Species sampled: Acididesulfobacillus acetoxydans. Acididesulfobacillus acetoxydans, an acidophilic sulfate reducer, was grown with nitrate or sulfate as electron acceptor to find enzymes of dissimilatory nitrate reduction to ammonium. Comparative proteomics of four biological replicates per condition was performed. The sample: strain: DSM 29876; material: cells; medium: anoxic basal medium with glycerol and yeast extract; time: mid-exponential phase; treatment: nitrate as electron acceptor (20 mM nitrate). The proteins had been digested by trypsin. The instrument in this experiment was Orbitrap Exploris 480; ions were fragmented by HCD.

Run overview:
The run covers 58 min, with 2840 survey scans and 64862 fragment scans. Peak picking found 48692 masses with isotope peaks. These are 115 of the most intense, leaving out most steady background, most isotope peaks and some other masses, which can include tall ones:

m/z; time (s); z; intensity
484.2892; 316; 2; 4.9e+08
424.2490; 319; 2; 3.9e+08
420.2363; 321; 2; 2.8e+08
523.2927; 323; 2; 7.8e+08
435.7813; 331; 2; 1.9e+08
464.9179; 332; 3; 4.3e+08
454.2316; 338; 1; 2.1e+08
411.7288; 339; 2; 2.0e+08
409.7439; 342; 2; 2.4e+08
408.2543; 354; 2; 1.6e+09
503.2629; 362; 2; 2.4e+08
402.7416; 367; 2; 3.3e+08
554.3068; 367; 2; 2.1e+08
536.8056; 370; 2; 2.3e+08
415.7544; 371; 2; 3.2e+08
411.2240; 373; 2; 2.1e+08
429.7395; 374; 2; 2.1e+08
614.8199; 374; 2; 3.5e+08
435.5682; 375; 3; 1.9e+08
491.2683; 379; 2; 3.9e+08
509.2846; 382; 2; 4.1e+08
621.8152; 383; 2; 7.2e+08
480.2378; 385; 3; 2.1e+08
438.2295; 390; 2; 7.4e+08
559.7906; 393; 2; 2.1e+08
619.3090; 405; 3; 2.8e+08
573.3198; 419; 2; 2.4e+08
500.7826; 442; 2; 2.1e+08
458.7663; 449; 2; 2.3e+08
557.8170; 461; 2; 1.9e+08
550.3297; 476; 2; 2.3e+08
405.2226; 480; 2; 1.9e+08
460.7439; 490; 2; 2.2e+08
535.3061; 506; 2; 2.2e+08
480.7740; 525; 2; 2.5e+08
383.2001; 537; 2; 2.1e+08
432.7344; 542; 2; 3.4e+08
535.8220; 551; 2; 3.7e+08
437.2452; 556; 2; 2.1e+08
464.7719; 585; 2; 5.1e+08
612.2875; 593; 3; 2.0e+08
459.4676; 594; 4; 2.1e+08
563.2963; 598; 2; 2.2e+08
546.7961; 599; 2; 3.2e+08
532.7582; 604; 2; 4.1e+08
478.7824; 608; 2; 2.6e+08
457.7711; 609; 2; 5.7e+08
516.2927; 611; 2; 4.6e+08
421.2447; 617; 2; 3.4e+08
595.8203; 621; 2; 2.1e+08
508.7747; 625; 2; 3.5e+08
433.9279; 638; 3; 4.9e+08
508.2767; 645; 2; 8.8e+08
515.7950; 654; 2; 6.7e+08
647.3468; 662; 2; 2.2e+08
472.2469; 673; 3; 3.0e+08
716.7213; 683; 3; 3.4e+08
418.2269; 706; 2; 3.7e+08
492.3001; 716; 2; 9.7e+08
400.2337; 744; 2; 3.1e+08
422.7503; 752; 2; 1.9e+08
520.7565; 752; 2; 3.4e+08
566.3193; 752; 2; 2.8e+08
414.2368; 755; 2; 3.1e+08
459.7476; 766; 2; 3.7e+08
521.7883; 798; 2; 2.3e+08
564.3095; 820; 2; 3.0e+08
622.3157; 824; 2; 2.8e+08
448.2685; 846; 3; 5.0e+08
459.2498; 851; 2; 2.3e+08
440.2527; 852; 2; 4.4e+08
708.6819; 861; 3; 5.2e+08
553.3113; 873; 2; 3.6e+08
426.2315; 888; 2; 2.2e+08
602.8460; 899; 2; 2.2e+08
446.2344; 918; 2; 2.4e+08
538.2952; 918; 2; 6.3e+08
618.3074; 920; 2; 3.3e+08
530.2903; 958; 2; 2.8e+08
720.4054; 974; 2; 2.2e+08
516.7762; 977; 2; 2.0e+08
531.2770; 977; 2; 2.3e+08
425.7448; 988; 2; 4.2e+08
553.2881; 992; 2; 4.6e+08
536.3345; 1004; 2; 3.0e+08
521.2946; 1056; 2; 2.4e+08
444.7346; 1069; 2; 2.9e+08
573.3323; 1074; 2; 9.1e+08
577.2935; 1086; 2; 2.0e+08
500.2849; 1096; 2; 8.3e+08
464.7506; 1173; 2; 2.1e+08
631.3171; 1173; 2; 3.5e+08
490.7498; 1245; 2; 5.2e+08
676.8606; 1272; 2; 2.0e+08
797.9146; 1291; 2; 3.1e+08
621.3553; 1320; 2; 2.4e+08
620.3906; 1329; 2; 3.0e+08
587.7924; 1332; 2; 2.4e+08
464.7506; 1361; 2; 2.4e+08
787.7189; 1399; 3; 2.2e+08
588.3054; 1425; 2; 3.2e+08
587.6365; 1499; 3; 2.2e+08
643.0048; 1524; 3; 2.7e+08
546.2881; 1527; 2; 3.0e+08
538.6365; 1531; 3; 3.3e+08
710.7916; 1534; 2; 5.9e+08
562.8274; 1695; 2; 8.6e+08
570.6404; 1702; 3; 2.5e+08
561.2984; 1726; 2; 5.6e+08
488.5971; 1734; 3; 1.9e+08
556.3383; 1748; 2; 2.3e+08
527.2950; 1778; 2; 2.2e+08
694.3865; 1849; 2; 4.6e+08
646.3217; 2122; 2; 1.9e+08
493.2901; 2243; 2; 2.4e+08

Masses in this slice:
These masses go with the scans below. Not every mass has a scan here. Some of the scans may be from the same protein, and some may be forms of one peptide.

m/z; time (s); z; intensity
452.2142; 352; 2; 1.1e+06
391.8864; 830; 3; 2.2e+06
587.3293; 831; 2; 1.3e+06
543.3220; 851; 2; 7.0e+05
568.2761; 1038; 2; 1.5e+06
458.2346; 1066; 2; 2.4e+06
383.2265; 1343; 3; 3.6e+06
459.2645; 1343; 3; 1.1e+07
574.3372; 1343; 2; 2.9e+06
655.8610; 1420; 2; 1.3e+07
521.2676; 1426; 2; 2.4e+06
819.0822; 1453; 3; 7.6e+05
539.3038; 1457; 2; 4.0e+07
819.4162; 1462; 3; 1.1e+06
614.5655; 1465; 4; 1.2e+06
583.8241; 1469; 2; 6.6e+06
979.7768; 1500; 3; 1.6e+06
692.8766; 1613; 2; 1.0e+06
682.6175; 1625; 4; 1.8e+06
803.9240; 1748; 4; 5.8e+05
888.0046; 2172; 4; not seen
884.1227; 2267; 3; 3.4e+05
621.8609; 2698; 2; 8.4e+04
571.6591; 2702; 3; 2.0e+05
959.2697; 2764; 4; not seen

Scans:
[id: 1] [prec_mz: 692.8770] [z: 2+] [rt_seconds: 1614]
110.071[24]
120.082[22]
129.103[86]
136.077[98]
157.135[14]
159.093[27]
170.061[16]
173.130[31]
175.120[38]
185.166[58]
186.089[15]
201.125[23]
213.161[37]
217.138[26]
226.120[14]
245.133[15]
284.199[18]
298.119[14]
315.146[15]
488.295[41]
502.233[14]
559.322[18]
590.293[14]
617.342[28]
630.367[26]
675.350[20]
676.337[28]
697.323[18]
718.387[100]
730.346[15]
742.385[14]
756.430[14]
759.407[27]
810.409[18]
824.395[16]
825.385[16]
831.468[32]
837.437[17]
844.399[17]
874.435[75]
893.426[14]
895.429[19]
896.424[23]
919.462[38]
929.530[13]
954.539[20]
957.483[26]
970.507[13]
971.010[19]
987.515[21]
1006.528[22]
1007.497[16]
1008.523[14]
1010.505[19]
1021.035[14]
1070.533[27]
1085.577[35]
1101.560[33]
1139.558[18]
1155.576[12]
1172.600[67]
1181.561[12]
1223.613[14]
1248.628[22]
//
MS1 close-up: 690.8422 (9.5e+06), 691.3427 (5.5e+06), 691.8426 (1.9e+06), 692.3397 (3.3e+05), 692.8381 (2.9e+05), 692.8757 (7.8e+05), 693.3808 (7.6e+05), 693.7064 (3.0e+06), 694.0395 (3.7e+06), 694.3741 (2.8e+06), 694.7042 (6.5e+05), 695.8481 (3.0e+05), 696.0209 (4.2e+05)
Ranked matches:
1) LVANLDEAAAEIR [confident, 99%]
From: RNA methyltransferase domain protein (DEACI_0882, A0A8S0W9M3)
Annotated peaks:
m/z 175.120: y1
m/z 185.166: a2
m/z 213.161: b2
m/z 284.199: b3
m/z 559.322: y5
m/z 630.367: y6
m/z 742.385: y7-NH3
m/z 759.407: y7
m/z 874.435: y8
m/z 987.515: y9
m/z 1101.560: y10
m/z 1155.576: y11-NH3
m/z 1172.600: y11
Likely co-fragmented peptide: KLPQEFIDNYLTEGGARK, charge 3, m/z 693.71; its peaks: y5 488.295, y6 617.342, y7 718.387, b9 1085.577, y11 1223.613, b10 1248.628

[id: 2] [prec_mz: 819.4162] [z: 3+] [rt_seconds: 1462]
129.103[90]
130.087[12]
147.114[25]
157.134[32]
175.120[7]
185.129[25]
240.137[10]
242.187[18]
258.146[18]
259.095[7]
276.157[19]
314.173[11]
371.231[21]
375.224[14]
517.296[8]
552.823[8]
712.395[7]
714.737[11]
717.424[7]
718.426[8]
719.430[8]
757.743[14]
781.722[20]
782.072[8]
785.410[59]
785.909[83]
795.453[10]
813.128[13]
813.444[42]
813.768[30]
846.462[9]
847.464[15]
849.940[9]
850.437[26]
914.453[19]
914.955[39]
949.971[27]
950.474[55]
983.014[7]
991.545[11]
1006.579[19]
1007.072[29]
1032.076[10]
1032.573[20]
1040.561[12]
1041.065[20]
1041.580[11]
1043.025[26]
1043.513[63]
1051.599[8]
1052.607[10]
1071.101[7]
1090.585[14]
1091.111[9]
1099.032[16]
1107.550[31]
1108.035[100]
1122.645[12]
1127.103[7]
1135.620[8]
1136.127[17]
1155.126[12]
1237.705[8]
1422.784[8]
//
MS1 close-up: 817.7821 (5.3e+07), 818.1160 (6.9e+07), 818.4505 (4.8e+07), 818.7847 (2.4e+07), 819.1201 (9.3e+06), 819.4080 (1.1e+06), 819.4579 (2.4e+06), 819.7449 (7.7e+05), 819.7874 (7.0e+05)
Ranked matches:
1) LKEWAEEPPERPQ[Deamidated]EAETFLR [tentative, 45%]
2) LKEWAEEPPERPQEAETFLR picked at isotope +1 [doubtful, 10%]
From: Uncharacterized protein (DEACI_1332, A0A8S0Y2N3), if the peptide is right
Annotated peaks under the best match:
m/z 175.120: y1
m/z 242.187: b2
m/z 371.231: b3
m/z 781.722: y19+++
m/z 785.909: y13++
m/z 850.437: y14++
m/z 914.955: y15++
m/z 950.474: y16++
m/z 1043.513: y17++
m/z 1099.032: y18-H2O++
m/z 1108.035: y18++

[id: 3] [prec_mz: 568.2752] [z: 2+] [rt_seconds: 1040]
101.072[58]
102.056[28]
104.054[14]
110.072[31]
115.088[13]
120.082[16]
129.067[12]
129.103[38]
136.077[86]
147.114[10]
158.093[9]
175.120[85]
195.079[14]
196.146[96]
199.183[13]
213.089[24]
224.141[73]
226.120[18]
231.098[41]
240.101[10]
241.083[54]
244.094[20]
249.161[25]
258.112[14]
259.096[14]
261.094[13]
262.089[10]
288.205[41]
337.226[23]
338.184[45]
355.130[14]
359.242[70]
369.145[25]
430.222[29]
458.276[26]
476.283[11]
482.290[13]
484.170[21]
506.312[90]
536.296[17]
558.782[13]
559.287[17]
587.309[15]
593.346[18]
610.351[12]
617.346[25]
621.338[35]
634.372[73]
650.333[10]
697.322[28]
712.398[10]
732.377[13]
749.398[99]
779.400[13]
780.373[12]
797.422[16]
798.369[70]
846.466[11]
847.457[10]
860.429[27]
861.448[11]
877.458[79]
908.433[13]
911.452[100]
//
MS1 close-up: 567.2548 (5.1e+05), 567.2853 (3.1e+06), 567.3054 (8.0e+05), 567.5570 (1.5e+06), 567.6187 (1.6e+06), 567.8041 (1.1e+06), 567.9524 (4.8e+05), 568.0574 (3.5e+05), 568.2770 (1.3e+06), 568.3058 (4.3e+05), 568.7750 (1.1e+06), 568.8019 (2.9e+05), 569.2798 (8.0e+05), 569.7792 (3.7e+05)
Ranked matches:
1) EEQDQFALR [confident, 99%]
From: Acetyl-CoA acetyltransferase (DEACI_1115, A0A8S0WEZ2)
Annotated peaks:
m/z 101.072: imm Q
m/z 102.056: a1
m/z 120.082: imm F
m/z 158.093: y1-NH3
m/z 175.120: y1
m/z 231.098: a2
m/z 240.101: internal-EQ-H2O
m/z 241.083: b2-H2O
m/z 244.094: internal-QD
m/z 258.112: internal-EQ
m/z 259.096: b2
m/z 288.205: y2
m/z 359.242: y3
m/z 369.145: b3-H2O
m/z 484.170: b4-H2O
m/z 506.312: y4
m/z 617.346: y5-NH3
m/z 634.372: y5
m/z 732.377: y6-NH3
m/z 749.398: y6
m/z 860.429: y7-NH3
m/z 877.458: y7

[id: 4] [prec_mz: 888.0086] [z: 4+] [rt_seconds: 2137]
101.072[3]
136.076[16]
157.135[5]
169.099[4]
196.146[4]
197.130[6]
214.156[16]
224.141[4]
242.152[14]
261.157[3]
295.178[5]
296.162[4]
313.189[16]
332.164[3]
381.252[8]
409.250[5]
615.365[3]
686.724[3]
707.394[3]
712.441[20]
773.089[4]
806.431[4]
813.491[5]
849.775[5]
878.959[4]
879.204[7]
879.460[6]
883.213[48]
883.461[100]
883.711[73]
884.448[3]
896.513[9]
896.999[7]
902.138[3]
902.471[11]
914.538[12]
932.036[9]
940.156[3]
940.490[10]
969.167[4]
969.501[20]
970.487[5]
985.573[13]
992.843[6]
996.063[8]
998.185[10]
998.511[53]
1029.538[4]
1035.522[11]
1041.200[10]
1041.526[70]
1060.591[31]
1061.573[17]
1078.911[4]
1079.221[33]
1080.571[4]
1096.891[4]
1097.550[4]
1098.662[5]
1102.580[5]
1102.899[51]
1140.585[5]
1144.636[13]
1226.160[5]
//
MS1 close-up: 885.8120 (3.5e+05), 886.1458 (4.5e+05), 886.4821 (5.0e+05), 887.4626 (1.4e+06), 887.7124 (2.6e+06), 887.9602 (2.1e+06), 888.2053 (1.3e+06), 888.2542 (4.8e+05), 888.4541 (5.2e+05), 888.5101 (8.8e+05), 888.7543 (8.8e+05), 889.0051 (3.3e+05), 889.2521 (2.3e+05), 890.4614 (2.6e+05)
Ranked matches:
1) ATALGNKPLAYILGHATVAQEPAYIATTPGLAINK [fairly confident, 90%]
From: Acetyl-CoA acetyltransferase (DEACI_1115, A0A8S0WEZ2)
Annotated peaks:
m/z 101.072: imm Q
m/z 136.076: imm Y
m/z 261.157: y2
m/z 707.394: b21+++
m/z 712.441: y7
m/z 813.491: y8
m/z 896.513: b18++
m/z 914.538: y9
m/z 932.036: b19++
m/z 985.573: y10
m/z 996.063: b20++
m/z 1060.591: b21++
m/z 1098.662: y11
m/z 1144.636: b23++
m/z 1226.160: b24++

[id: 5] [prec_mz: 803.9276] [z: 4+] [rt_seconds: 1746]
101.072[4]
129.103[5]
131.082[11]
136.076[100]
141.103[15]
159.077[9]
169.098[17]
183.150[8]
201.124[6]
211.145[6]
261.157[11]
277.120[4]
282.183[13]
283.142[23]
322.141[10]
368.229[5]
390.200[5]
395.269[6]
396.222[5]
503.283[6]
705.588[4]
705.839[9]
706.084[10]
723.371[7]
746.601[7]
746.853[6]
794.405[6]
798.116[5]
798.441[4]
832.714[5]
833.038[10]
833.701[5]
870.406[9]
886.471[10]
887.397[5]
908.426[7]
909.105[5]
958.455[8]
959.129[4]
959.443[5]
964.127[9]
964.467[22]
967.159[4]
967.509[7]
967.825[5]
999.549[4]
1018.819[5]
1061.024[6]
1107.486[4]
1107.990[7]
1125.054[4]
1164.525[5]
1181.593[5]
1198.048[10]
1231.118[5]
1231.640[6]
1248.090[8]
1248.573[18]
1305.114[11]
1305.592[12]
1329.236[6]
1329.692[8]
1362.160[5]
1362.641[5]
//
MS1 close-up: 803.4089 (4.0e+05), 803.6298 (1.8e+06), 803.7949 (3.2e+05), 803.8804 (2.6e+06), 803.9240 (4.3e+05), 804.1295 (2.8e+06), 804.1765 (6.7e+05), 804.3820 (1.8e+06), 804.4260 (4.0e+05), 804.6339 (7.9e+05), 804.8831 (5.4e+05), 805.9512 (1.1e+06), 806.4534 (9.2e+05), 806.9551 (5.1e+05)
Ranked matches:
1) VTIGGGAPVVIQSMTNTDTRDPEKTLDQIR [tentative, 60%]
From: 4-hydroxy-3-methylbut-2-en-1-yl diphosphate synthase (flavodoxin) (ispG, A0A8S0Y3Y1), if the peptide is right
Annotated peaks:
m/z 101.072: imm Q
m/z 201.124: b2
m/z 886.471: y23+++
m/z 967.159: y27+++
m/z 1061.024: y18++
m/z 1125.054: y19++
m/z 1181.593: y20++
m/z 1231.118: y21++

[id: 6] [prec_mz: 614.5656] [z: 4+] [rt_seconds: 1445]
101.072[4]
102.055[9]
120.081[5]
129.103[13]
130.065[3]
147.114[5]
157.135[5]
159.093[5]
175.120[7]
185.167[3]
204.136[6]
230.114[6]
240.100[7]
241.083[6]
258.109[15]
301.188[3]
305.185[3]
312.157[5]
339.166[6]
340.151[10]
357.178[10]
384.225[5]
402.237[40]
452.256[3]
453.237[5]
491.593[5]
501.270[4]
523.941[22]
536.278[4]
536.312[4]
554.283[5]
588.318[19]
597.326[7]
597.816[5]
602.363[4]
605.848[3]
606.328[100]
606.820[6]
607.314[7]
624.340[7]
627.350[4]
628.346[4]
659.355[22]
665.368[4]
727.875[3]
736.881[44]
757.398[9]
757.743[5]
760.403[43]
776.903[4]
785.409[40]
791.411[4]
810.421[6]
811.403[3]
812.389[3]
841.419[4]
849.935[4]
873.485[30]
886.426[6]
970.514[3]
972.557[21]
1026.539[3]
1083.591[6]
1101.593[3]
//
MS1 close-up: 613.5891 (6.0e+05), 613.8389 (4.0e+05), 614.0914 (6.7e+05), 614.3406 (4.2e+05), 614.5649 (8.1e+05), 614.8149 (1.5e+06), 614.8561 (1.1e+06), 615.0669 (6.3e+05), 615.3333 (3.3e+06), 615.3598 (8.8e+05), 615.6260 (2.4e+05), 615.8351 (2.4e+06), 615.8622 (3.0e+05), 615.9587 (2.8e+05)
Ranked matches:
1) LKEWAEEPPERPQEAETFLR [fairly confident, 90%]
From: Uncharacterized protein (DEACI_1332, A0A8S0Y2N3)
Annotated peaks:
m/z 101.072: imm Q
m/z 102.055: imm E
m/z 120.081: imm F
m/z 159.093: imm W
m/z 175.120: y1
m/z 491.593: y12+++
m/z 523.941: y13+++
m/z 536.312: y4
m/z 628.346: b5
m/z 665.368: y5
m/z 727.875: y12-H2O++
m/z 736.881: y12++
m/z 757.398: b6
m/z 776.903: y13-NH3++
m/z 785.409: y13++
m/z 841.419: y14-NH3++
m/z 849.935: y14++
m/z 886.426: b7

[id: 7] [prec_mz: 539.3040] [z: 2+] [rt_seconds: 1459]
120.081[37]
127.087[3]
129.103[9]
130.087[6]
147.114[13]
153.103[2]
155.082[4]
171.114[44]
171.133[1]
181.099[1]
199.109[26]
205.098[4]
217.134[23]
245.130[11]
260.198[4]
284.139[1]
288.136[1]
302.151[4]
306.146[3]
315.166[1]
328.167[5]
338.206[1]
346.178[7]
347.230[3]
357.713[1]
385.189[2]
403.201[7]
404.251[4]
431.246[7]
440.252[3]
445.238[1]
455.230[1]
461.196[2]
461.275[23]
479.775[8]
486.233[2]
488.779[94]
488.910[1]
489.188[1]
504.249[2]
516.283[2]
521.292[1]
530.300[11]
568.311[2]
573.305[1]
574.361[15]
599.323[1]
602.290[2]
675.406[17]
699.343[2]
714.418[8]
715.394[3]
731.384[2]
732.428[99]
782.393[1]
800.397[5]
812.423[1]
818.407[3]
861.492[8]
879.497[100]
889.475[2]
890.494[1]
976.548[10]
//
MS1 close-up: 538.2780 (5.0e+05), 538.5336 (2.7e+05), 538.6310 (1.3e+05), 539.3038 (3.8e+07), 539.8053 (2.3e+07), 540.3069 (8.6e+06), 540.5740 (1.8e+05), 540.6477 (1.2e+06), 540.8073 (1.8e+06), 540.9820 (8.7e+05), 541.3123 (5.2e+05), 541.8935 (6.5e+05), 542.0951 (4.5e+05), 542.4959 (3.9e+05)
Ranked matches:
1) TPFGTLGGSLK [confident, 99%]
From: Acetyl-CoA acetyltransferase (DEACI_1115, A0A8S0WEZ2)
Annotated peaks:
m/z 120.081: imm F
m/z 129.103: y1-H2O
m/z 130.087: y1-NH3
m/z 147.114: y1
m/z 171.114: a2
m/z 181.099: b2-H2O
m/z 199.109: b2
m/z 205.098: internal-FG
m/z 217.134: internal-PF-CO
m/z 245.130: internal-PF
m/z 260.198: y2
m/z 288.136: internal-FGT-H2O
m/z 302.151: internal-PFG
m/z 306.146: internal-FGT
m/z 315.166: internal-LGGS
m/z 328.167: b3-H2O
m/z 338.206: y7++
m/z 346.178: b3
m/z 347.230: y3
m/z 357.713: y8-H2O++
m/z 385.189: b4-H2O
m/z 403.201: b4
m/z 404.251: y4
m/z 431.246: y9-H2O++
m/z 440.252: y9++
m/z 461.275: y5
m/z 479.775: y10-H2O++
m/z 486.233: b5-H2O
m/z 488.779: y10++
m/z 504.249: b5
m/z 516.283: internal-PFGTL
m/z 530.300: precursor-H2O++
m/z 573.305: internal-PFGTLG
m/z 574.361: y6
m/z 599.323: b6-H2O
m/z 675.406: y7
m/z 714.418: y8-H2O
m/z 715.394: y8-NH3
m/z 731.384: b8
m/z 732.428: y8
m/z 800.397: b9-H2O
m/z 818.407: b9
m/z 861.492: y9-H2O
m/z 879.497: y9
m/z 976.548: y10

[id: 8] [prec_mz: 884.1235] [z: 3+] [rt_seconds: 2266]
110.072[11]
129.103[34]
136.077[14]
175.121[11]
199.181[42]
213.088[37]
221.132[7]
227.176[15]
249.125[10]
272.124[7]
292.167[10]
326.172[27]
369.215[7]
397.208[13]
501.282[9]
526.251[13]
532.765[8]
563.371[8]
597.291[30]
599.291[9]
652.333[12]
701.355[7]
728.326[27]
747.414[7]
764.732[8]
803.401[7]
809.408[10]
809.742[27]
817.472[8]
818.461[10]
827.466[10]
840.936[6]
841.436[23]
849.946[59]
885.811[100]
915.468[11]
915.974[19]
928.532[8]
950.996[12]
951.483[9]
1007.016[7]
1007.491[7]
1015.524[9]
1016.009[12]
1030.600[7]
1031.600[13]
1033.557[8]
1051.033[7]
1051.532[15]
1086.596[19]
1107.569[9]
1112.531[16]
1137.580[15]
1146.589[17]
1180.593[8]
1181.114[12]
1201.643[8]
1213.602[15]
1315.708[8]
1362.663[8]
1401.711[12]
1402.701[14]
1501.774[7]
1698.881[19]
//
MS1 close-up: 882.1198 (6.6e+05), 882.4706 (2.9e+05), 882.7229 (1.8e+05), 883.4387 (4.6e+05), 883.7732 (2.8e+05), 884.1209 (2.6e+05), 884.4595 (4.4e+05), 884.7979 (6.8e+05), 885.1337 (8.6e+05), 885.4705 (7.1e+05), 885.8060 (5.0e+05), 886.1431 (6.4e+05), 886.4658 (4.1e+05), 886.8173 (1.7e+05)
Ranked matches: no peptide assigned
Some peaks fit a peptide that may have been co-isolated: IIPDLAEAMPTVSNNGTTYTFKLR, charge 3, m/z 884.80; its peaks: y1 175.121, b2 227.176, y4 563.371, y7 928.532, y9 1086.596, y12 1401.711, y15 1698.881

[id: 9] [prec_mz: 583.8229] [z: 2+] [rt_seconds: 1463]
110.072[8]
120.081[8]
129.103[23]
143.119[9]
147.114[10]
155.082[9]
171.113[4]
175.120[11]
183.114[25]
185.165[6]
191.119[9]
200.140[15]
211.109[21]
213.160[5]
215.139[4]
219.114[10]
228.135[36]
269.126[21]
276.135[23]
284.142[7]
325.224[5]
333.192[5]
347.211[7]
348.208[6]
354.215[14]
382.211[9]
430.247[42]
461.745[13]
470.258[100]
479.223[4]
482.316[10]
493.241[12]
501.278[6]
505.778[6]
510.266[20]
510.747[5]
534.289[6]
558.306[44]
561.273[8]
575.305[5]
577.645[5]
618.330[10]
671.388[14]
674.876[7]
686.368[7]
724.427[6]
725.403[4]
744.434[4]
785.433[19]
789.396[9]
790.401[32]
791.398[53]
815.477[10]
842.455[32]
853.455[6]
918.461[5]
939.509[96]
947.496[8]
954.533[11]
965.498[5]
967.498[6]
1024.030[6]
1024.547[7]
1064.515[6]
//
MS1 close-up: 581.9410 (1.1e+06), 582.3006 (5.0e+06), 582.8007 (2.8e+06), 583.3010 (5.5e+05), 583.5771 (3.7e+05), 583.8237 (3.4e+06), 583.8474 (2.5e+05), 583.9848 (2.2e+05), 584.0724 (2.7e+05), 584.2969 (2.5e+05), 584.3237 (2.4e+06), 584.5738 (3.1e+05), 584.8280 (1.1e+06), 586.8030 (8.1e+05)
Ranked matches:
1) LNPGNIGAPWK [confident, 99%]
From: 4-hydroxy-3-methylbut-2-en-1-yl diphosphate synthase (flavodoxin) (ispG, A0A8S0Y3Y1)
Annotated peaks:
m/z 129.103: y1-H2O
m/z 143.119: internal-IG-CO
m/z 147.114: y1
m/z 155.082: internal-PG
m/z 171.113: internal-IG
m/z 200.140: a2
m/z 211.109: b2-NH3
m/z 228.135: b2
m/z 269.126: internal-NPG
m/z 284.142: internal-PW
m/z 333.192: y2
m/z 354.215: a4
m/z 382.211: b4
m/z 430.247: y3
m/z 461.745: y9-NH3++
m/z 470.258: y9++
m/z 479.223: b5-NH3
m/z 510.266: internal-PGNIGA
m/z 558.306: y5
m/z 575.305: precursor-NH3++
m/z 671.388: y6
m/z 785.433: y7
m/z 842.455: y8
m/z 939.509: y9

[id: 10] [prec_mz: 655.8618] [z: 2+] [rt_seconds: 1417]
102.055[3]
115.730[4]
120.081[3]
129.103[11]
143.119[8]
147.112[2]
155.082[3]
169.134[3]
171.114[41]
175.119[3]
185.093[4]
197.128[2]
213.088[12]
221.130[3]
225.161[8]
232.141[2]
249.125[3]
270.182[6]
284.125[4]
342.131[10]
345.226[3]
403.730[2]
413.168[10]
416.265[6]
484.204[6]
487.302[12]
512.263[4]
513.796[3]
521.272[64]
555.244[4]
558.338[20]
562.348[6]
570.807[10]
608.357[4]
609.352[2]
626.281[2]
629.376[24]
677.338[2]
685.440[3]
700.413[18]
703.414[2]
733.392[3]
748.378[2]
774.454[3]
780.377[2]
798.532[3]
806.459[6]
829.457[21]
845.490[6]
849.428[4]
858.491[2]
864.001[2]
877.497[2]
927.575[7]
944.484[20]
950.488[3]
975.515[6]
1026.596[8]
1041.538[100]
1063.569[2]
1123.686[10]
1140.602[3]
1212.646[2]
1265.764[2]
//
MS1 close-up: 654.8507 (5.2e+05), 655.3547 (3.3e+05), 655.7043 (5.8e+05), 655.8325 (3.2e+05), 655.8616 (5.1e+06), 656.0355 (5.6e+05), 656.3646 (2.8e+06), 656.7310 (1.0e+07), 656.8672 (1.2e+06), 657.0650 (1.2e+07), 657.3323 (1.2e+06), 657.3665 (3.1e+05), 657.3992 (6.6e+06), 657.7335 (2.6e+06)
Ranked matches:
1) VAVPDEAAAAALGR [confident, 99%]
From: 4-hydroxy-3-methylbut-2-en-1-yl diphosphate synthase (flavodoxin) (ispG, A0A8S0Y3Y1)
Annotated peaks:
m/z 102.055: imm E
m/z 143.119: a2
m/z 169.134: internal-VP-CO
m/z 171.114: b2
m/z 175.119: y1
m/z 185.093: internal-PD-CO
m/z 197.128: internal-VP
m/z 213.088: internal-PD
m/z 232.141: y2
m/z 270.182: b3
m/z 342.131: internal-PDE
m/z 345.226: y3
m/z 413.168: internal-PDEA
m/z 416.265: y4
m/z 484.204: internal-PDEAA
m/z 487.302: y5
m/z 512.263: y11-H2O++
m/z 521.272: y11++
m/z 555.244: internal-PDEAAA
m/z 558.338: y6
m/z 570.807: y12++
m/z 629.376: y7
m/z 700.413: y8
m/z 829.457: y9
m/z 944.484: y10
m/z 1041.538: y11
m/z 1140.602: y12
Likely co-fragmented peptide: KIGTFGVAAPVEIARPITK, charge 3, m/z 656.73; its peaks: y1 147.112, y6 685.440, b7 703.414, b8 774.454, b9 845.490, y10 1123.686, y12 1265.764

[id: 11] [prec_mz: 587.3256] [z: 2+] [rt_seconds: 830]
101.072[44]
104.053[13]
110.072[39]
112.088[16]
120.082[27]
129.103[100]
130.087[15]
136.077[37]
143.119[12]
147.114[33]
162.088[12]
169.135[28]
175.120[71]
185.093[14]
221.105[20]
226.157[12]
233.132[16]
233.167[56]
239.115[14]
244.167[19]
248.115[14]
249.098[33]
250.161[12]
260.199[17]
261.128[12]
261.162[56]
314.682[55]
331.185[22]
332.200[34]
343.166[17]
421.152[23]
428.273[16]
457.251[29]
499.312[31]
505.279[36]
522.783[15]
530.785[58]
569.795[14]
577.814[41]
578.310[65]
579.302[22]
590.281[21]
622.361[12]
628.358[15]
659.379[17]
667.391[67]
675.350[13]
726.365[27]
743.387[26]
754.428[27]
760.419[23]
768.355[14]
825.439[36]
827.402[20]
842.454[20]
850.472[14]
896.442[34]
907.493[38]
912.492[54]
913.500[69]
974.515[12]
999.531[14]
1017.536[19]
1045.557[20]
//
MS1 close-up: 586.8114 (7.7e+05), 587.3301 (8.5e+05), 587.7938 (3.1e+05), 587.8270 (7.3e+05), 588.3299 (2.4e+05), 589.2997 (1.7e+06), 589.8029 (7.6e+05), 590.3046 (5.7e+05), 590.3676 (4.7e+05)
Ranked matches:
1) IFAVDEAPRR [confident, 99%]
From: Acetyl-CoA acetyltransferase (DEACI_1115, A0A8S0WEZ2)
Annotated peaks:
m/z 112.088: imm R-NH3
m/z 120.082: imm F
m/z 175.120: y1
m/z 233.167: a2
m/z 261.162: b2
m/z 314.682: y5++
m/z 332.200: b3
m/z 428.273: y3
m/z 457.251: y8++
m/z 499.312: y4
m/z 530.785: y9++
m/z 628.358: y5
m/z 675.350: b6
m/z 726.365: y6-NH3
m/z 743.387: y6
m/z 825.439: y7-NH3
m/z 842.454: y7
m/z 913.500: y8
m/z 999.531: b9

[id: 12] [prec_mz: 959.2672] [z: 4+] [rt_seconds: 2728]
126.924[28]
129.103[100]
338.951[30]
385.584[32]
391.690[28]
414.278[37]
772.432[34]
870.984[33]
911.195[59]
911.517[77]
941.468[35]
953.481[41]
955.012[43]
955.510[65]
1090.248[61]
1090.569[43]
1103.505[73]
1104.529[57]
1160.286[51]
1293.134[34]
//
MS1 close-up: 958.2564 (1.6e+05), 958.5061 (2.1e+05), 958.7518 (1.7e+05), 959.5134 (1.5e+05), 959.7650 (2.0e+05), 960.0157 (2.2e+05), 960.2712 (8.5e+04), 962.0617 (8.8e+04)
Ranked matches: none found

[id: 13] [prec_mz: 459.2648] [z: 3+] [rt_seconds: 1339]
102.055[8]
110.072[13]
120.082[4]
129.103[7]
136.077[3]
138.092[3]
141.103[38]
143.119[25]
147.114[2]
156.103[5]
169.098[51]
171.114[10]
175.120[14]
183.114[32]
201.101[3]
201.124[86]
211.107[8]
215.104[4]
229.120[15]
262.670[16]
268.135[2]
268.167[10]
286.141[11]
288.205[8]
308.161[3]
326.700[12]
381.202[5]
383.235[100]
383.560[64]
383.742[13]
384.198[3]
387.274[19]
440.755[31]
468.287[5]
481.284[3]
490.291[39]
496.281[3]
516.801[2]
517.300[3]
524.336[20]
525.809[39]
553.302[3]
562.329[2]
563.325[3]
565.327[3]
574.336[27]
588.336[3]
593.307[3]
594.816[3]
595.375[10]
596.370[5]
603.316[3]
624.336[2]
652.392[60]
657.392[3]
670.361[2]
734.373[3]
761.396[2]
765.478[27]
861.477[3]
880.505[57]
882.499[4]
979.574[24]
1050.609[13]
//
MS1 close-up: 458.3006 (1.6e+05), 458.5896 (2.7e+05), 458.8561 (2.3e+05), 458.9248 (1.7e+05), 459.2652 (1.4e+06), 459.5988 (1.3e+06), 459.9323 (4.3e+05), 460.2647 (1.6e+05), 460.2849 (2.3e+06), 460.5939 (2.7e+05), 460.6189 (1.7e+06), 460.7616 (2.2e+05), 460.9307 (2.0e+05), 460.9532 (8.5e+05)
Ranked matches:
1) EVPAVDLGAHVIR [confident, 99%]
From: Acetyl-CoA acetyltransferase (DEACI_1115, A0A8S0WEZ2)
Annotated peaks:
m/z 102.055: a1
m/z 110.072: imm H
m/z 141.103: internal-PA-CO
m/z 143.119: internal-AV-CO
m/z 169.098: internal-PA
m/z 171.114: internal-AV
m/z 175.120: y1
m/z 201.124: a2
m/z 211.107: b2-H2O
m/z 215.104: internal-VD
m/z 229.120: b2
m/z 262.670: y4++
m/z 268.167: internal-VPA
m/z 286.141: internal-AVD
m/z 288.205: y2
m/z 308.161: b3-H2O
m/z 326.700: y6++
m/z 387.274: y3
m/z 440.755: y8++
m/z 468.287: a5
m/z 481.284: y9-H2O++
m/z 490.291: y9++
m/z 496.281: b5
m/z 516.801: y10-H2O++
m/z 517.300: y10-NH3++
m/z 524.336: y4
m/z 525.809: y10++
m/z 553.302: internal-PAVDLG
m/z 565.327: y11-H2O++
m/z 574.336: y11++
m/z 595.375: y5
m/z 652.392: y6
m/z 765.478: y7
m/z 880.505: y8
m/z 979.574: y9
m/z 1050.609: y10

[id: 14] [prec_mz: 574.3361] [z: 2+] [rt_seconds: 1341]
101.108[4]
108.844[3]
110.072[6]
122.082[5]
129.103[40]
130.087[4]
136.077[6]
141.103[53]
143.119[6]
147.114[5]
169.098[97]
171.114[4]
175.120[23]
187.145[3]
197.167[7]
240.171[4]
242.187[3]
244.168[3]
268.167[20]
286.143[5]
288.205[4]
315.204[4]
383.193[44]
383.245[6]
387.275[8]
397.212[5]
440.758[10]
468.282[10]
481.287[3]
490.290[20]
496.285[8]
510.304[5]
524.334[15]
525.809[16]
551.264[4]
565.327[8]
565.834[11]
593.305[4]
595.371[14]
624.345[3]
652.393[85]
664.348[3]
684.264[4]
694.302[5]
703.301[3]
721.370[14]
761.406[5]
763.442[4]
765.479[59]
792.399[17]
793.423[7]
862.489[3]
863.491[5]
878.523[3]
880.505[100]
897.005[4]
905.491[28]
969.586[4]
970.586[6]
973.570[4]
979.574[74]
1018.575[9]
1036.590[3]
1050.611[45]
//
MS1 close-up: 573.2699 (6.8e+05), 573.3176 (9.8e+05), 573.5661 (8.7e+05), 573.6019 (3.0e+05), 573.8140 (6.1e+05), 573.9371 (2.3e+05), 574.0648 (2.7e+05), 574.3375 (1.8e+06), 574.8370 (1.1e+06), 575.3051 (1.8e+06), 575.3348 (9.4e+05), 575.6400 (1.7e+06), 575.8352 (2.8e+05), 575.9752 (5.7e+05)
Compared with scan 13, this peptide measures about 228.11 Da lighter. The two peak together, so the shorter may have broken off the longer in the ion source. The peaks in common include that scan's y6, y7, y8, y8++, y9, y9++, y10 and y10++. Shifted by that mass: that scan's b5 to 268.167 (b3 here).
Ranked matches:
1) PAVDLGAHVIR [confident, 99%]
From: Acetyl-CoA acetyltransferase (DEACI_1115, A0A8S0WEZ2)
Annotated peaks:
m/z 110.072: imm H
m/z 141.103: a2
m/z 143.119: internal-AV-CO
m/z 169.098: b2
m/z 171.114: internal-AV
m/z 175.120: y1
m/z 240.171: a3
m/z 268.167: b3
m/z 286.143: internal-AVD
m/z 288.205: y2
m/z 383.193: b4
m/z 383.245: y7++
m/z 387.275: y3
m/z 440.758: y8++
m/z 481.287: y9-H2O++
m/z 490.290: y9++
m/z 524.334: y4
m/z 525.809: y10++
m/z 565.327: precursor-H2O++
m/z 565.834: precursor-H2O++ iso1
m/z 595.371: y5
m/z 624.345: b7
m/z 652.393: y6
m/z 761.406: b8
m/z 765.479: y7
m/z 862.489: y8-H2O
m/z 880.505: y8
m/z 979.574: y9
m/z 1050.611: y10

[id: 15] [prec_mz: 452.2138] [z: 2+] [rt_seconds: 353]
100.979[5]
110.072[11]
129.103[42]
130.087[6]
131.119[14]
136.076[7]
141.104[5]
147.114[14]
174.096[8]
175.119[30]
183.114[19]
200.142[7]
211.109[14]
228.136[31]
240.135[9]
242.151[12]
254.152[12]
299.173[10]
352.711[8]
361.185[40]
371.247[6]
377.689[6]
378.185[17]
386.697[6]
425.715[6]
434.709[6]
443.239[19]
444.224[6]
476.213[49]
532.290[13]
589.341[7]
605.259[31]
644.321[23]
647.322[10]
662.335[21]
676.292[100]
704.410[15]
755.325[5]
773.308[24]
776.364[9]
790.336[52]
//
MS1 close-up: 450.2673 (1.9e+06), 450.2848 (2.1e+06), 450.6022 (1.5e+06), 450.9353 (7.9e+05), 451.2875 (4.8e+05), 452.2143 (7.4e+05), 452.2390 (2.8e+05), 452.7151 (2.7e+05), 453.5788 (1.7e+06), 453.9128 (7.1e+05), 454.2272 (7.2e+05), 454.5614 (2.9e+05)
Ranked matches:
1) LNAEDGER [confident, 99%]
From: Uncharacterized protein (DEACI_4037, A0A8S0WRC4)
Annotated peaks:
m/z 175.119: y1
m/z 200.142: a2
m/z 211.109: b2-NH3
m/z 228.136: b2
m/z 299.173: b3
m/z 361.185: y3
m/z 476.213: y4
m/z 605.259: y5
m/z 676.292: y6
m/z 773.308: y7-NH3
m/z 790.336: y7

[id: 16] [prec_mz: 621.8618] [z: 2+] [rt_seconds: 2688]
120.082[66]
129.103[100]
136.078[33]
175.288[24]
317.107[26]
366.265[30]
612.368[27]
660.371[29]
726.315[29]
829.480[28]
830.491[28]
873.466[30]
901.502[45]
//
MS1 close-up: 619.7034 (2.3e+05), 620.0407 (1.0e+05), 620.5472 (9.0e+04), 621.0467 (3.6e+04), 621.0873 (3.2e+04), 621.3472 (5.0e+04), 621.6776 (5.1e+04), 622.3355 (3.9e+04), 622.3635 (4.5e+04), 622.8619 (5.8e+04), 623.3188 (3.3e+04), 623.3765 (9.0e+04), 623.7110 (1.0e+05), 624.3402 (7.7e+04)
Ranked matches:
1) K[Acetyl]VGGAKIRDEK [tentative, 40%]
2) KVGGAK[Acetyl]IRDEK [doubtful, 10%]
From: Uncharacterized protein (DEACI_0306, A0A8S0WR20), if the peptide is right
Annotated peaks under the best match:
m/z 129.103: y1-H2O
m/z 660.371: y5

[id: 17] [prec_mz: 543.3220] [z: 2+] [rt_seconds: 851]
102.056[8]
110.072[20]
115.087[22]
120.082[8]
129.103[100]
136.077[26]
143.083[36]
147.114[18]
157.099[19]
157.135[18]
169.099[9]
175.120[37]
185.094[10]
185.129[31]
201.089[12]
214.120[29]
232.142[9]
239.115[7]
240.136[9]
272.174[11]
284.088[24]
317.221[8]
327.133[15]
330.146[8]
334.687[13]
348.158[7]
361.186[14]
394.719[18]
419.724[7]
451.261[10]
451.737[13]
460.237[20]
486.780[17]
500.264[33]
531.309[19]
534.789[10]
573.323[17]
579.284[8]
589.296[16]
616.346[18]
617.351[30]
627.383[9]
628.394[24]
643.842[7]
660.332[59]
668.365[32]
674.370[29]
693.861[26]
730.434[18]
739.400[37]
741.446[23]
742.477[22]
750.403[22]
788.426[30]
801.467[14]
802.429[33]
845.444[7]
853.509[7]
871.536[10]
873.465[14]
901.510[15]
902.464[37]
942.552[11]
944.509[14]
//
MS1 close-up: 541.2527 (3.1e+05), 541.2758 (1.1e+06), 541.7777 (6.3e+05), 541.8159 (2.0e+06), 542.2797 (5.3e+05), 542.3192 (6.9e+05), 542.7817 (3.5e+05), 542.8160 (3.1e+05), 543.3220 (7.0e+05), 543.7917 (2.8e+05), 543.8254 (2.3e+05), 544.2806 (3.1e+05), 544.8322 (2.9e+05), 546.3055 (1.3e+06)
Ranked matches:
1) LALKAIDEGR [confident, 99%]
From: Acetyl-CoA acetyltransferase (DEACI_1115, A0A8S0WEZ2)
Annotated peaks:
m/z 102.056: imm E
m/z 157.135: a2
m/z 175.120: y1
m/z 185.129: b2
m/z 232.142: y2
m/z 361.186: y3
m/z 394.719: y7++
m/z 451.261: y8++
m/z 486.780: y9++
m/z 589.296: y5
m/z 660.332: y6
m/z 788.426: y7
m/z 901.510: y8
Likely co-fragmented peptide: AAAAQTLGMPR, charge 2, m/z 543.79; its peaks: b2 143.083, b3 214.120, y2 272.174, y4 460.237, y5 573.323, y6 674.370, y7 802.429, y8 873.465

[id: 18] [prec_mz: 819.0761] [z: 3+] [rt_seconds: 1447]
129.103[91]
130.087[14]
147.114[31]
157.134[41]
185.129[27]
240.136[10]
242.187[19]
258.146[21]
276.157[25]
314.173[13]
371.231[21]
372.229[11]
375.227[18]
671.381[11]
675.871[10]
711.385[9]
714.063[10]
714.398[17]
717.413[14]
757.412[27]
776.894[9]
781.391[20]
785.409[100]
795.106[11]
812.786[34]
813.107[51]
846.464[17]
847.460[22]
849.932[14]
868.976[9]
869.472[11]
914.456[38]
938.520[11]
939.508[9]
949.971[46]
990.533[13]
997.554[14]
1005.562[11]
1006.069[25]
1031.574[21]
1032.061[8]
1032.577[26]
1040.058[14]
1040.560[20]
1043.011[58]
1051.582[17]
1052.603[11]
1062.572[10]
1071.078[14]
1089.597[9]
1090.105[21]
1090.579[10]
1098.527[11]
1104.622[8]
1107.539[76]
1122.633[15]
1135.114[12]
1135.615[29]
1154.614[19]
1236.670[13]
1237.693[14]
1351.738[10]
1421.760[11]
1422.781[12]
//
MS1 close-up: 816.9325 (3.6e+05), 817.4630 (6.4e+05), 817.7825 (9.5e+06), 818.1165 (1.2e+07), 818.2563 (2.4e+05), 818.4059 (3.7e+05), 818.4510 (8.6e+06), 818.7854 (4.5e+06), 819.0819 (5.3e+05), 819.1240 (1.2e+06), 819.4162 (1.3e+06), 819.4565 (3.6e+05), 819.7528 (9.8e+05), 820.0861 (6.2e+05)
Ranked matches:
1) LKEWAEEPPERPQEAETFLR [fairly confident, 90%]
From: Uncharacterized protein (DEACI_1332, A0A8S0Y2N3)
Annotated peaks:
m/z 242.187: b2
m/z 371.231: b3
m/z 776.894: y13-NH3++
m/z 781.391: y19+++
m/z 785.409: y13++
m/z 849.932: y14++
m/z 914.456: y15++
m/z 949.971: y16++
m/z 1043.011: y17++
m/z 1098.527: y18-H2O++
m/z 1107.539: y18++
Likely co-fragmented peptide: ALEEPLRQIANNAGKEGSVVVEK, charge 3, m/z 817.78; its peaks: y1 147.114, b2 185.129, y2 276.157, b3 314.173, y3 375.227, y7 717.413, y8 846.464, y10 1031.574

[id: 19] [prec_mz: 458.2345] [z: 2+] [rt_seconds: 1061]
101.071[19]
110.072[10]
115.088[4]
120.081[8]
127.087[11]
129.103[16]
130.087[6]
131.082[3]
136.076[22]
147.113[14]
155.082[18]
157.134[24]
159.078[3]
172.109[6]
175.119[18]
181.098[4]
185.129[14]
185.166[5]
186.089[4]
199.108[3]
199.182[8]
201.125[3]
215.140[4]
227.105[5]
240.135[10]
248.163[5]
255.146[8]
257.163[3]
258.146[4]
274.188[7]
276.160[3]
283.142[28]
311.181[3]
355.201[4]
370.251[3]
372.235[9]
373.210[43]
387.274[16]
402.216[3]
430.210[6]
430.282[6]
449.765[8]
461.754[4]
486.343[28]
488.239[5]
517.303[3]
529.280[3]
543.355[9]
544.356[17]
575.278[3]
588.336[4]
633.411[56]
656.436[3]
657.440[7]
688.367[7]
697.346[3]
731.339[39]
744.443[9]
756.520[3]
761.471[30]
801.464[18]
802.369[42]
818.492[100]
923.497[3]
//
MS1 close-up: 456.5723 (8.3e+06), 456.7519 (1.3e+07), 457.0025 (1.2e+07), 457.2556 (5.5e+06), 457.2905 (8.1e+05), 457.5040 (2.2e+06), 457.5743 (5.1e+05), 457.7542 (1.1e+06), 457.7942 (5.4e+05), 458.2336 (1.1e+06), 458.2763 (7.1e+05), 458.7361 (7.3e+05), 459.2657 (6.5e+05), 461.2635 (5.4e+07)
Ranked matches:
1) IAGWDPEK [confident, 99%]
From: Acetyl-CoA acetyltransferase (DEACI_1115, A0A8S0WEZ2)
Annotated peaks:
m/z 129.103: y1-H2O
m/z 130.087: y1-NH3
m/z 147.113: y1
m/z 157.134: a2
m/z 185.129: b2
m/z 258.146: y2-H2O
m/z 276.160: y2
m/z 355.201: y3-H2O
m/z 373.210: y3
m/z 488.239: y4
m/z 731.339: y6

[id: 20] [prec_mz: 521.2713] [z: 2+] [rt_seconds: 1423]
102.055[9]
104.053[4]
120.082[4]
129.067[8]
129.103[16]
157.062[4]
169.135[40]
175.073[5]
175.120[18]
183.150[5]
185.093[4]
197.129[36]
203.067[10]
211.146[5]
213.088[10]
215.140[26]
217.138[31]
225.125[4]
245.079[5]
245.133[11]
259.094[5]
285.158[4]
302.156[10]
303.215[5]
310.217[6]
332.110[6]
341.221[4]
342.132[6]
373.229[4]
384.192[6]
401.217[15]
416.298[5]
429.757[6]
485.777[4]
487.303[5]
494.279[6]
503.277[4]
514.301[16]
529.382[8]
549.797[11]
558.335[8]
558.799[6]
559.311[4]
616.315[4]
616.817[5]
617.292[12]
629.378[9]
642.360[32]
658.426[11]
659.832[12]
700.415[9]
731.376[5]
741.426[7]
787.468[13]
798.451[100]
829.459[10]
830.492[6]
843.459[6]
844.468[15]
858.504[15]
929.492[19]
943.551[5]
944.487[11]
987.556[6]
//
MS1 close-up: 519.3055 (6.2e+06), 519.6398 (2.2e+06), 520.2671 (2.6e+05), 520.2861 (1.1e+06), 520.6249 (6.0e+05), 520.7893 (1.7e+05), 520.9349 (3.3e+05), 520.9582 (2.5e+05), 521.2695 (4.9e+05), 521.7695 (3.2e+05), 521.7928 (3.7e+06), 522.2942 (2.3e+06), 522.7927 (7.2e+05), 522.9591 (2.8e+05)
Relative to scan 10, the neutral mass is about 269.18 Da lighter. Shared peaks include that scan's y1, y5, y6, y7, y8, y9 and y10.
Ranked matches:
1) PDEAAAAALGR [fairly confident, 90%]
From: 4-hydroxy-3-methylbut-2-en-1-yl diphosphate synthase (flavodoxin) (ispG, A0A8S0Y3Y1)
Annotated peaks:
m/z 102.055: imm E
m/z 175.120: y1
m/z 185.093: a2
m/z 213.088: b2
m/z 342.132: b3
m/z 487.303: y5
m/z 558.335: y6
m/z 629.378: y7
m/z 700.415: y8
m/z 829.459: y9
m/z 944.487: y10

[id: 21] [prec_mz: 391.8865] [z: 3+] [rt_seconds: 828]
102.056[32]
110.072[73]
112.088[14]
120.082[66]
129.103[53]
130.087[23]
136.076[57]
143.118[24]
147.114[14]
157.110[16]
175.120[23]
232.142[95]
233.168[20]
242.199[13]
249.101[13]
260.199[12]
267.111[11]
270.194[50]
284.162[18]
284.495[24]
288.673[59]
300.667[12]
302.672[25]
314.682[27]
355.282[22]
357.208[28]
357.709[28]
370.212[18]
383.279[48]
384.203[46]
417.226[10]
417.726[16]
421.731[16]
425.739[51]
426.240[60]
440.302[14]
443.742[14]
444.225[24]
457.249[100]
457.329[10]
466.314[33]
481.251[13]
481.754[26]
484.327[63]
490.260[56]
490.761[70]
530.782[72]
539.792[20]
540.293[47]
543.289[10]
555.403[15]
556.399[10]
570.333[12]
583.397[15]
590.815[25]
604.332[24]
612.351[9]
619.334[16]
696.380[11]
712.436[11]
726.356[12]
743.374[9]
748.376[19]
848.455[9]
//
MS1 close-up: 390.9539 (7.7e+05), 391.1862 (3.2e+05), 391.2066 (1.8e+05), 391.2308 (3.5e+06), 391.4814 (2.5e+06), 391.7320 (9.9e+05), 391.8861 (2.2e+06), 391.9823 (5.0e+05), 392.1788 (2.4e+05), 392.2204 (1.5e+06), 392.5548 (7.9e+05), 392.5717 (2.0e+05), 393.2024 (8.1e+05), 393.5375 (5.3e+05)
The same neutral mass as scan 11, in a different charge state and at about the same time. Recurring here: that scan's y1, y5++, y8++ and y9++.
Ranked matches:
1) IFAVDEAPRR [confident, 99%]
From: Acetyl-CoA acetyltransferase (DEACI_1115, A0A8S0WEZ2)
Annotated peaks:
m/z 102.056: imm E
m/z 112.088: imm R-NH3
m/z 120.082: imm F
m/z 157.110: y1-H2O
m/z 175.120: y1
m/z 233.168: a2
m/z 314.682: y5++
m/z 421.731: y7++
m/z 457.249: y8++
m/z 530.782: y9++
m/z 726.356: y6-NH3
Likely co-fragmented peptide: RLITVEHIRPDGR, charge 4, m/z 391.23; its peaks: y2 232.142, b2 270.194, b3 383.279, y4 444.225, b4 484.327, b5 583.397, b6 712.436

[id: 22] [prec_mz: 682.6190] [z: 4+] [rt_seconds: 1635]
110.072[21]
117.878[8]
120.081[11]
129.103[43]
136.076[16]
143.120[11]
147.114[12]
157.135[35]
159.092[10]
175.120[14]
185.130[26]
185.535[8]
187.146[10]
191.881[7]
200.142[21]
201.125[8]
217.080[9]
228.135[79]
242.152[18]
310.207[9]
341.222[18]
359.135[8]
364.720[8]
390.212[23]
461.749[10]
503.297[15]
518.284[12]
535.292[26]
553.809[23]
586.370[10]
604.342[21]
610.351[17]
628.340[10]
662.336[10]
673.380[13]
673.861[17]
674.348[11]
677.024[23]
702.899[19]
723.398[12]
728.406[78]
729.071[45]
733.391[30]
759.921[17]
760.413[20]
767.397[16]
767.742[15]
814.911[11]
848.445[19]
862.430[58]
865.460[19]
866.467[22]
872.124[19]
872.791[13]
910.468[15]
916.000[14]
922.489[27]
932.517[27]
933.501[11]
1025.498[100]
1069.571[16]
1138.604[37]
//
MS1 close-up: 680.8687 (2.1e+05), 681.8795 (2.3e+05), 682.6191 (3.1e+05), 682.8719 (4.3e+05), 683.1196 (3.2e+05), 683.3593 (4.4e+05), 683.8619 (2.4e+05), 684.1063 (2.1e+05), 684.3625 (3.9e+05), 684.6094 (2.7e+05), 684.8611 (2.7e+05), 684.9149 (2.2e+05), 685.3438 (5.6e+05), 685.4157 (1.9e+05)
Ranked matches:
1) IAGWDPEKVNVNGGAIALGHPIGASGAR [confident, 99%]
From: Acetyl-CoA acetyltransferase (DEACI_1115, A0A8S0WEZ2)
Annotated peaks:
m/z 110.072: imm H
m/z 157.135: a2
m/z 159.092: imm W
m/z 175.120: y1
m/z 185.130: b2
m/z 242.152: b3
m/z 359.135: internal-GWD
m/z 390.212: y4
m/z 461.749: y10++
m/z 518.284: y11++
m/z 553.809: y12++
m/z 610.351: y13++
m/z 662.336: b12++
m/z 702.899: y16++
m/z 728.406: y8
m/z 729.071: y23+++
m/z 759.921: y17++
m/z 767.397: y24+++
m/z 848.445: y26+++
m/z 865.460: y9
m/z 866.467: y19++
m/z 872.124: y27+++
m/z 916.000: y20++
m/z 922.489: y10

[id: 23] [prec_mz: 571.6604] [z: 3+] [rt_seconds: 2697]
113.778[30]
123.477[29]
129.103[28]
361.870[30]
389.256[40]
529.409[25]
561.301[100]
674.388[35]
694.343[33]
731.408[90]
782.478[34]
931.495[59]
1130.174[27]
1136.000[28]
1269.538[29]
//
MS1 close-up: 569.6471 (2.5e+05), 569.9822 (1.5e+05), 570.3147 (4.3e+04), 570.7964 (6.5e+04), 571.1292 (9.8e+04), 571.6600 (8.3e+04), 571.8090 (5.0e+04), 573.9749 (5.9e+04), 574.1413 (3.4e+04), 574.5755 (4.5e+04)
Ranked matches:
1) SAVGIGALLAEGIGDTIR [fairly confident, 90%]
From: 4-hydroxy-3-methylbut-2-en-1-yl diphosphate synthase (flavodoxin) (ispG, A0A8S0Y3Y1)
Annotated peaks:
m/z 389.256: y3
m/z 561.301: y5
m/z 674.388: y6
m/z 731.408: y7
m/z 782.478: b9
m/z 931.495: y9

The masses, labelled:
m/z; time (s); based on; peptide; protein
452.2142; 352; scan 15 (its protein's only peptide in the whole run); LNAEDGER; Uncharacterized protein (A0A8S0WRC4) (rests on one peptide)
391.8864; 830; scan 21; IFAVDEAPRR; Acetyl-CoA acetyltransferase (A0A8S0WEZ2)
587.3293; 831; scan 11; IFAVDEAPRR; Acetyl-CoA acetyltransferase (A0A8S0WEZ2)
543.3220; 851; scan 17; LALKAIDEGR; Acetyl-CoA acetyltransferase (A0A8S0WEZ2)
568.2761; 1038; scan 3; EEQDQFALR; Acetyl-CoA acetyltransferase (A0A8S0WEZ2)
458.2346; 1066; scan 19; IAGWDPEK; Acetyl-CoA acetyltransferase (A0A8S0WEZ2)
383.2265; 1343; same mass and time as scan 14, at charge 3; PAVDLGAHVIR; Acetyl-CoA acetyltransferase (A0A8S0WEZ2)
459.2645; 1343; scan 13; EVPAVDLGAHVIR; Acetyl-CoA acetyltransferase (A0A8S0WEZ2)
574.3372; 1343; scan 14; PAVDLGAHVIR; Acetyl-CoA acetyltransferase (A0A8S0WEZ2)
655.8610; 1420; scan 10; VAVPDEAAAAALGR; ispG
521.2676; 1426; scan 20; PDEAAAAALGR; ispG
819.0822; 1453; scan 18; LKEWAEEPPERPQEAETFLR; Uncharacterized protein (A0A8S0Y2N3)
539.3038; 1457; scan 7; TPFGTLGGSLK; Acetyl-CoA acetyltransferase (A0A8S0WEZ2)
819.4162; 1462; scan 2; LKEWAEEPPERPQ[Deamidated]EAETFLR (only a guess); Uncharacterized protein (A0A8S0Y2N3), if the peptide is right
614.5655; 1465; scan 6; LKEWAEEPPERPQEAETFLR; Uncharacterized protein (A0A8S0Y2N3)
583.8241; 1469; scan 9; LNPGNIGAPWK; ispG
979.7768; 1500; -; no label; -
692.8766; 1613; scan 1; LVANLDEAAAEIR; RNA methyltransferase domain protein (A0A8S0W9M3)
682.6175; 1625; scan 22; IAGWDPEKVNVNGGAIALGHPIGASGAR; Acetyl-CoA acetyltransferase (A0A8S0WEZ2)
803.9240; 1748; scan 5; VTIGGGAPVVIQSMTNTDTRDPEKTLDQIR (uncertain); ispG, if the peptide is right
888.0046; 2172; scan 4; ATALGNKPLAYILGHATVAQEPAYIATTPGLAINK; Acetyl-CoA acetyltransferase (A0A8S0WEZ2)
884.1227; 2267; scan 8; no label; -
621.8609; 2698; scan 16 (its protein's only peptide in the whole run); K[Acetyl]VGGAKIRDEK (only a guess); Uncharacterized protein (A0A8S0WR20), if the peptide is right (rests on one peptide)
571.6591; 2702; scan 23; SAVGIGALLAEGIGDTIR; ispG
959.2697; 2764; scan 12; no label; -

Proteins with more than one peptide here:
- Scans 3, 4, 7, 11, 13, 14, 17, 19, 21 and 22: 9 peptides of Acetyl-CoA acetyltransferase (DEACI_1115, A0A8S0WEZ2). These scans cover residues 12-35, 173-181, 185-194, 213-222, 265-299 and 330-357 of its 395 residues.
- Scans 9, 10, 20 and 23: 4 peptides of 4-hydroxy-3-methylbut-2-en-1-yl diphosphate synthase (flavodoxin) (ispG, A0A8S0Y3Y1). These scans cover residues 54-67, 100-110 and 213-230 of its 357 residues. Scan 5 may belong here too.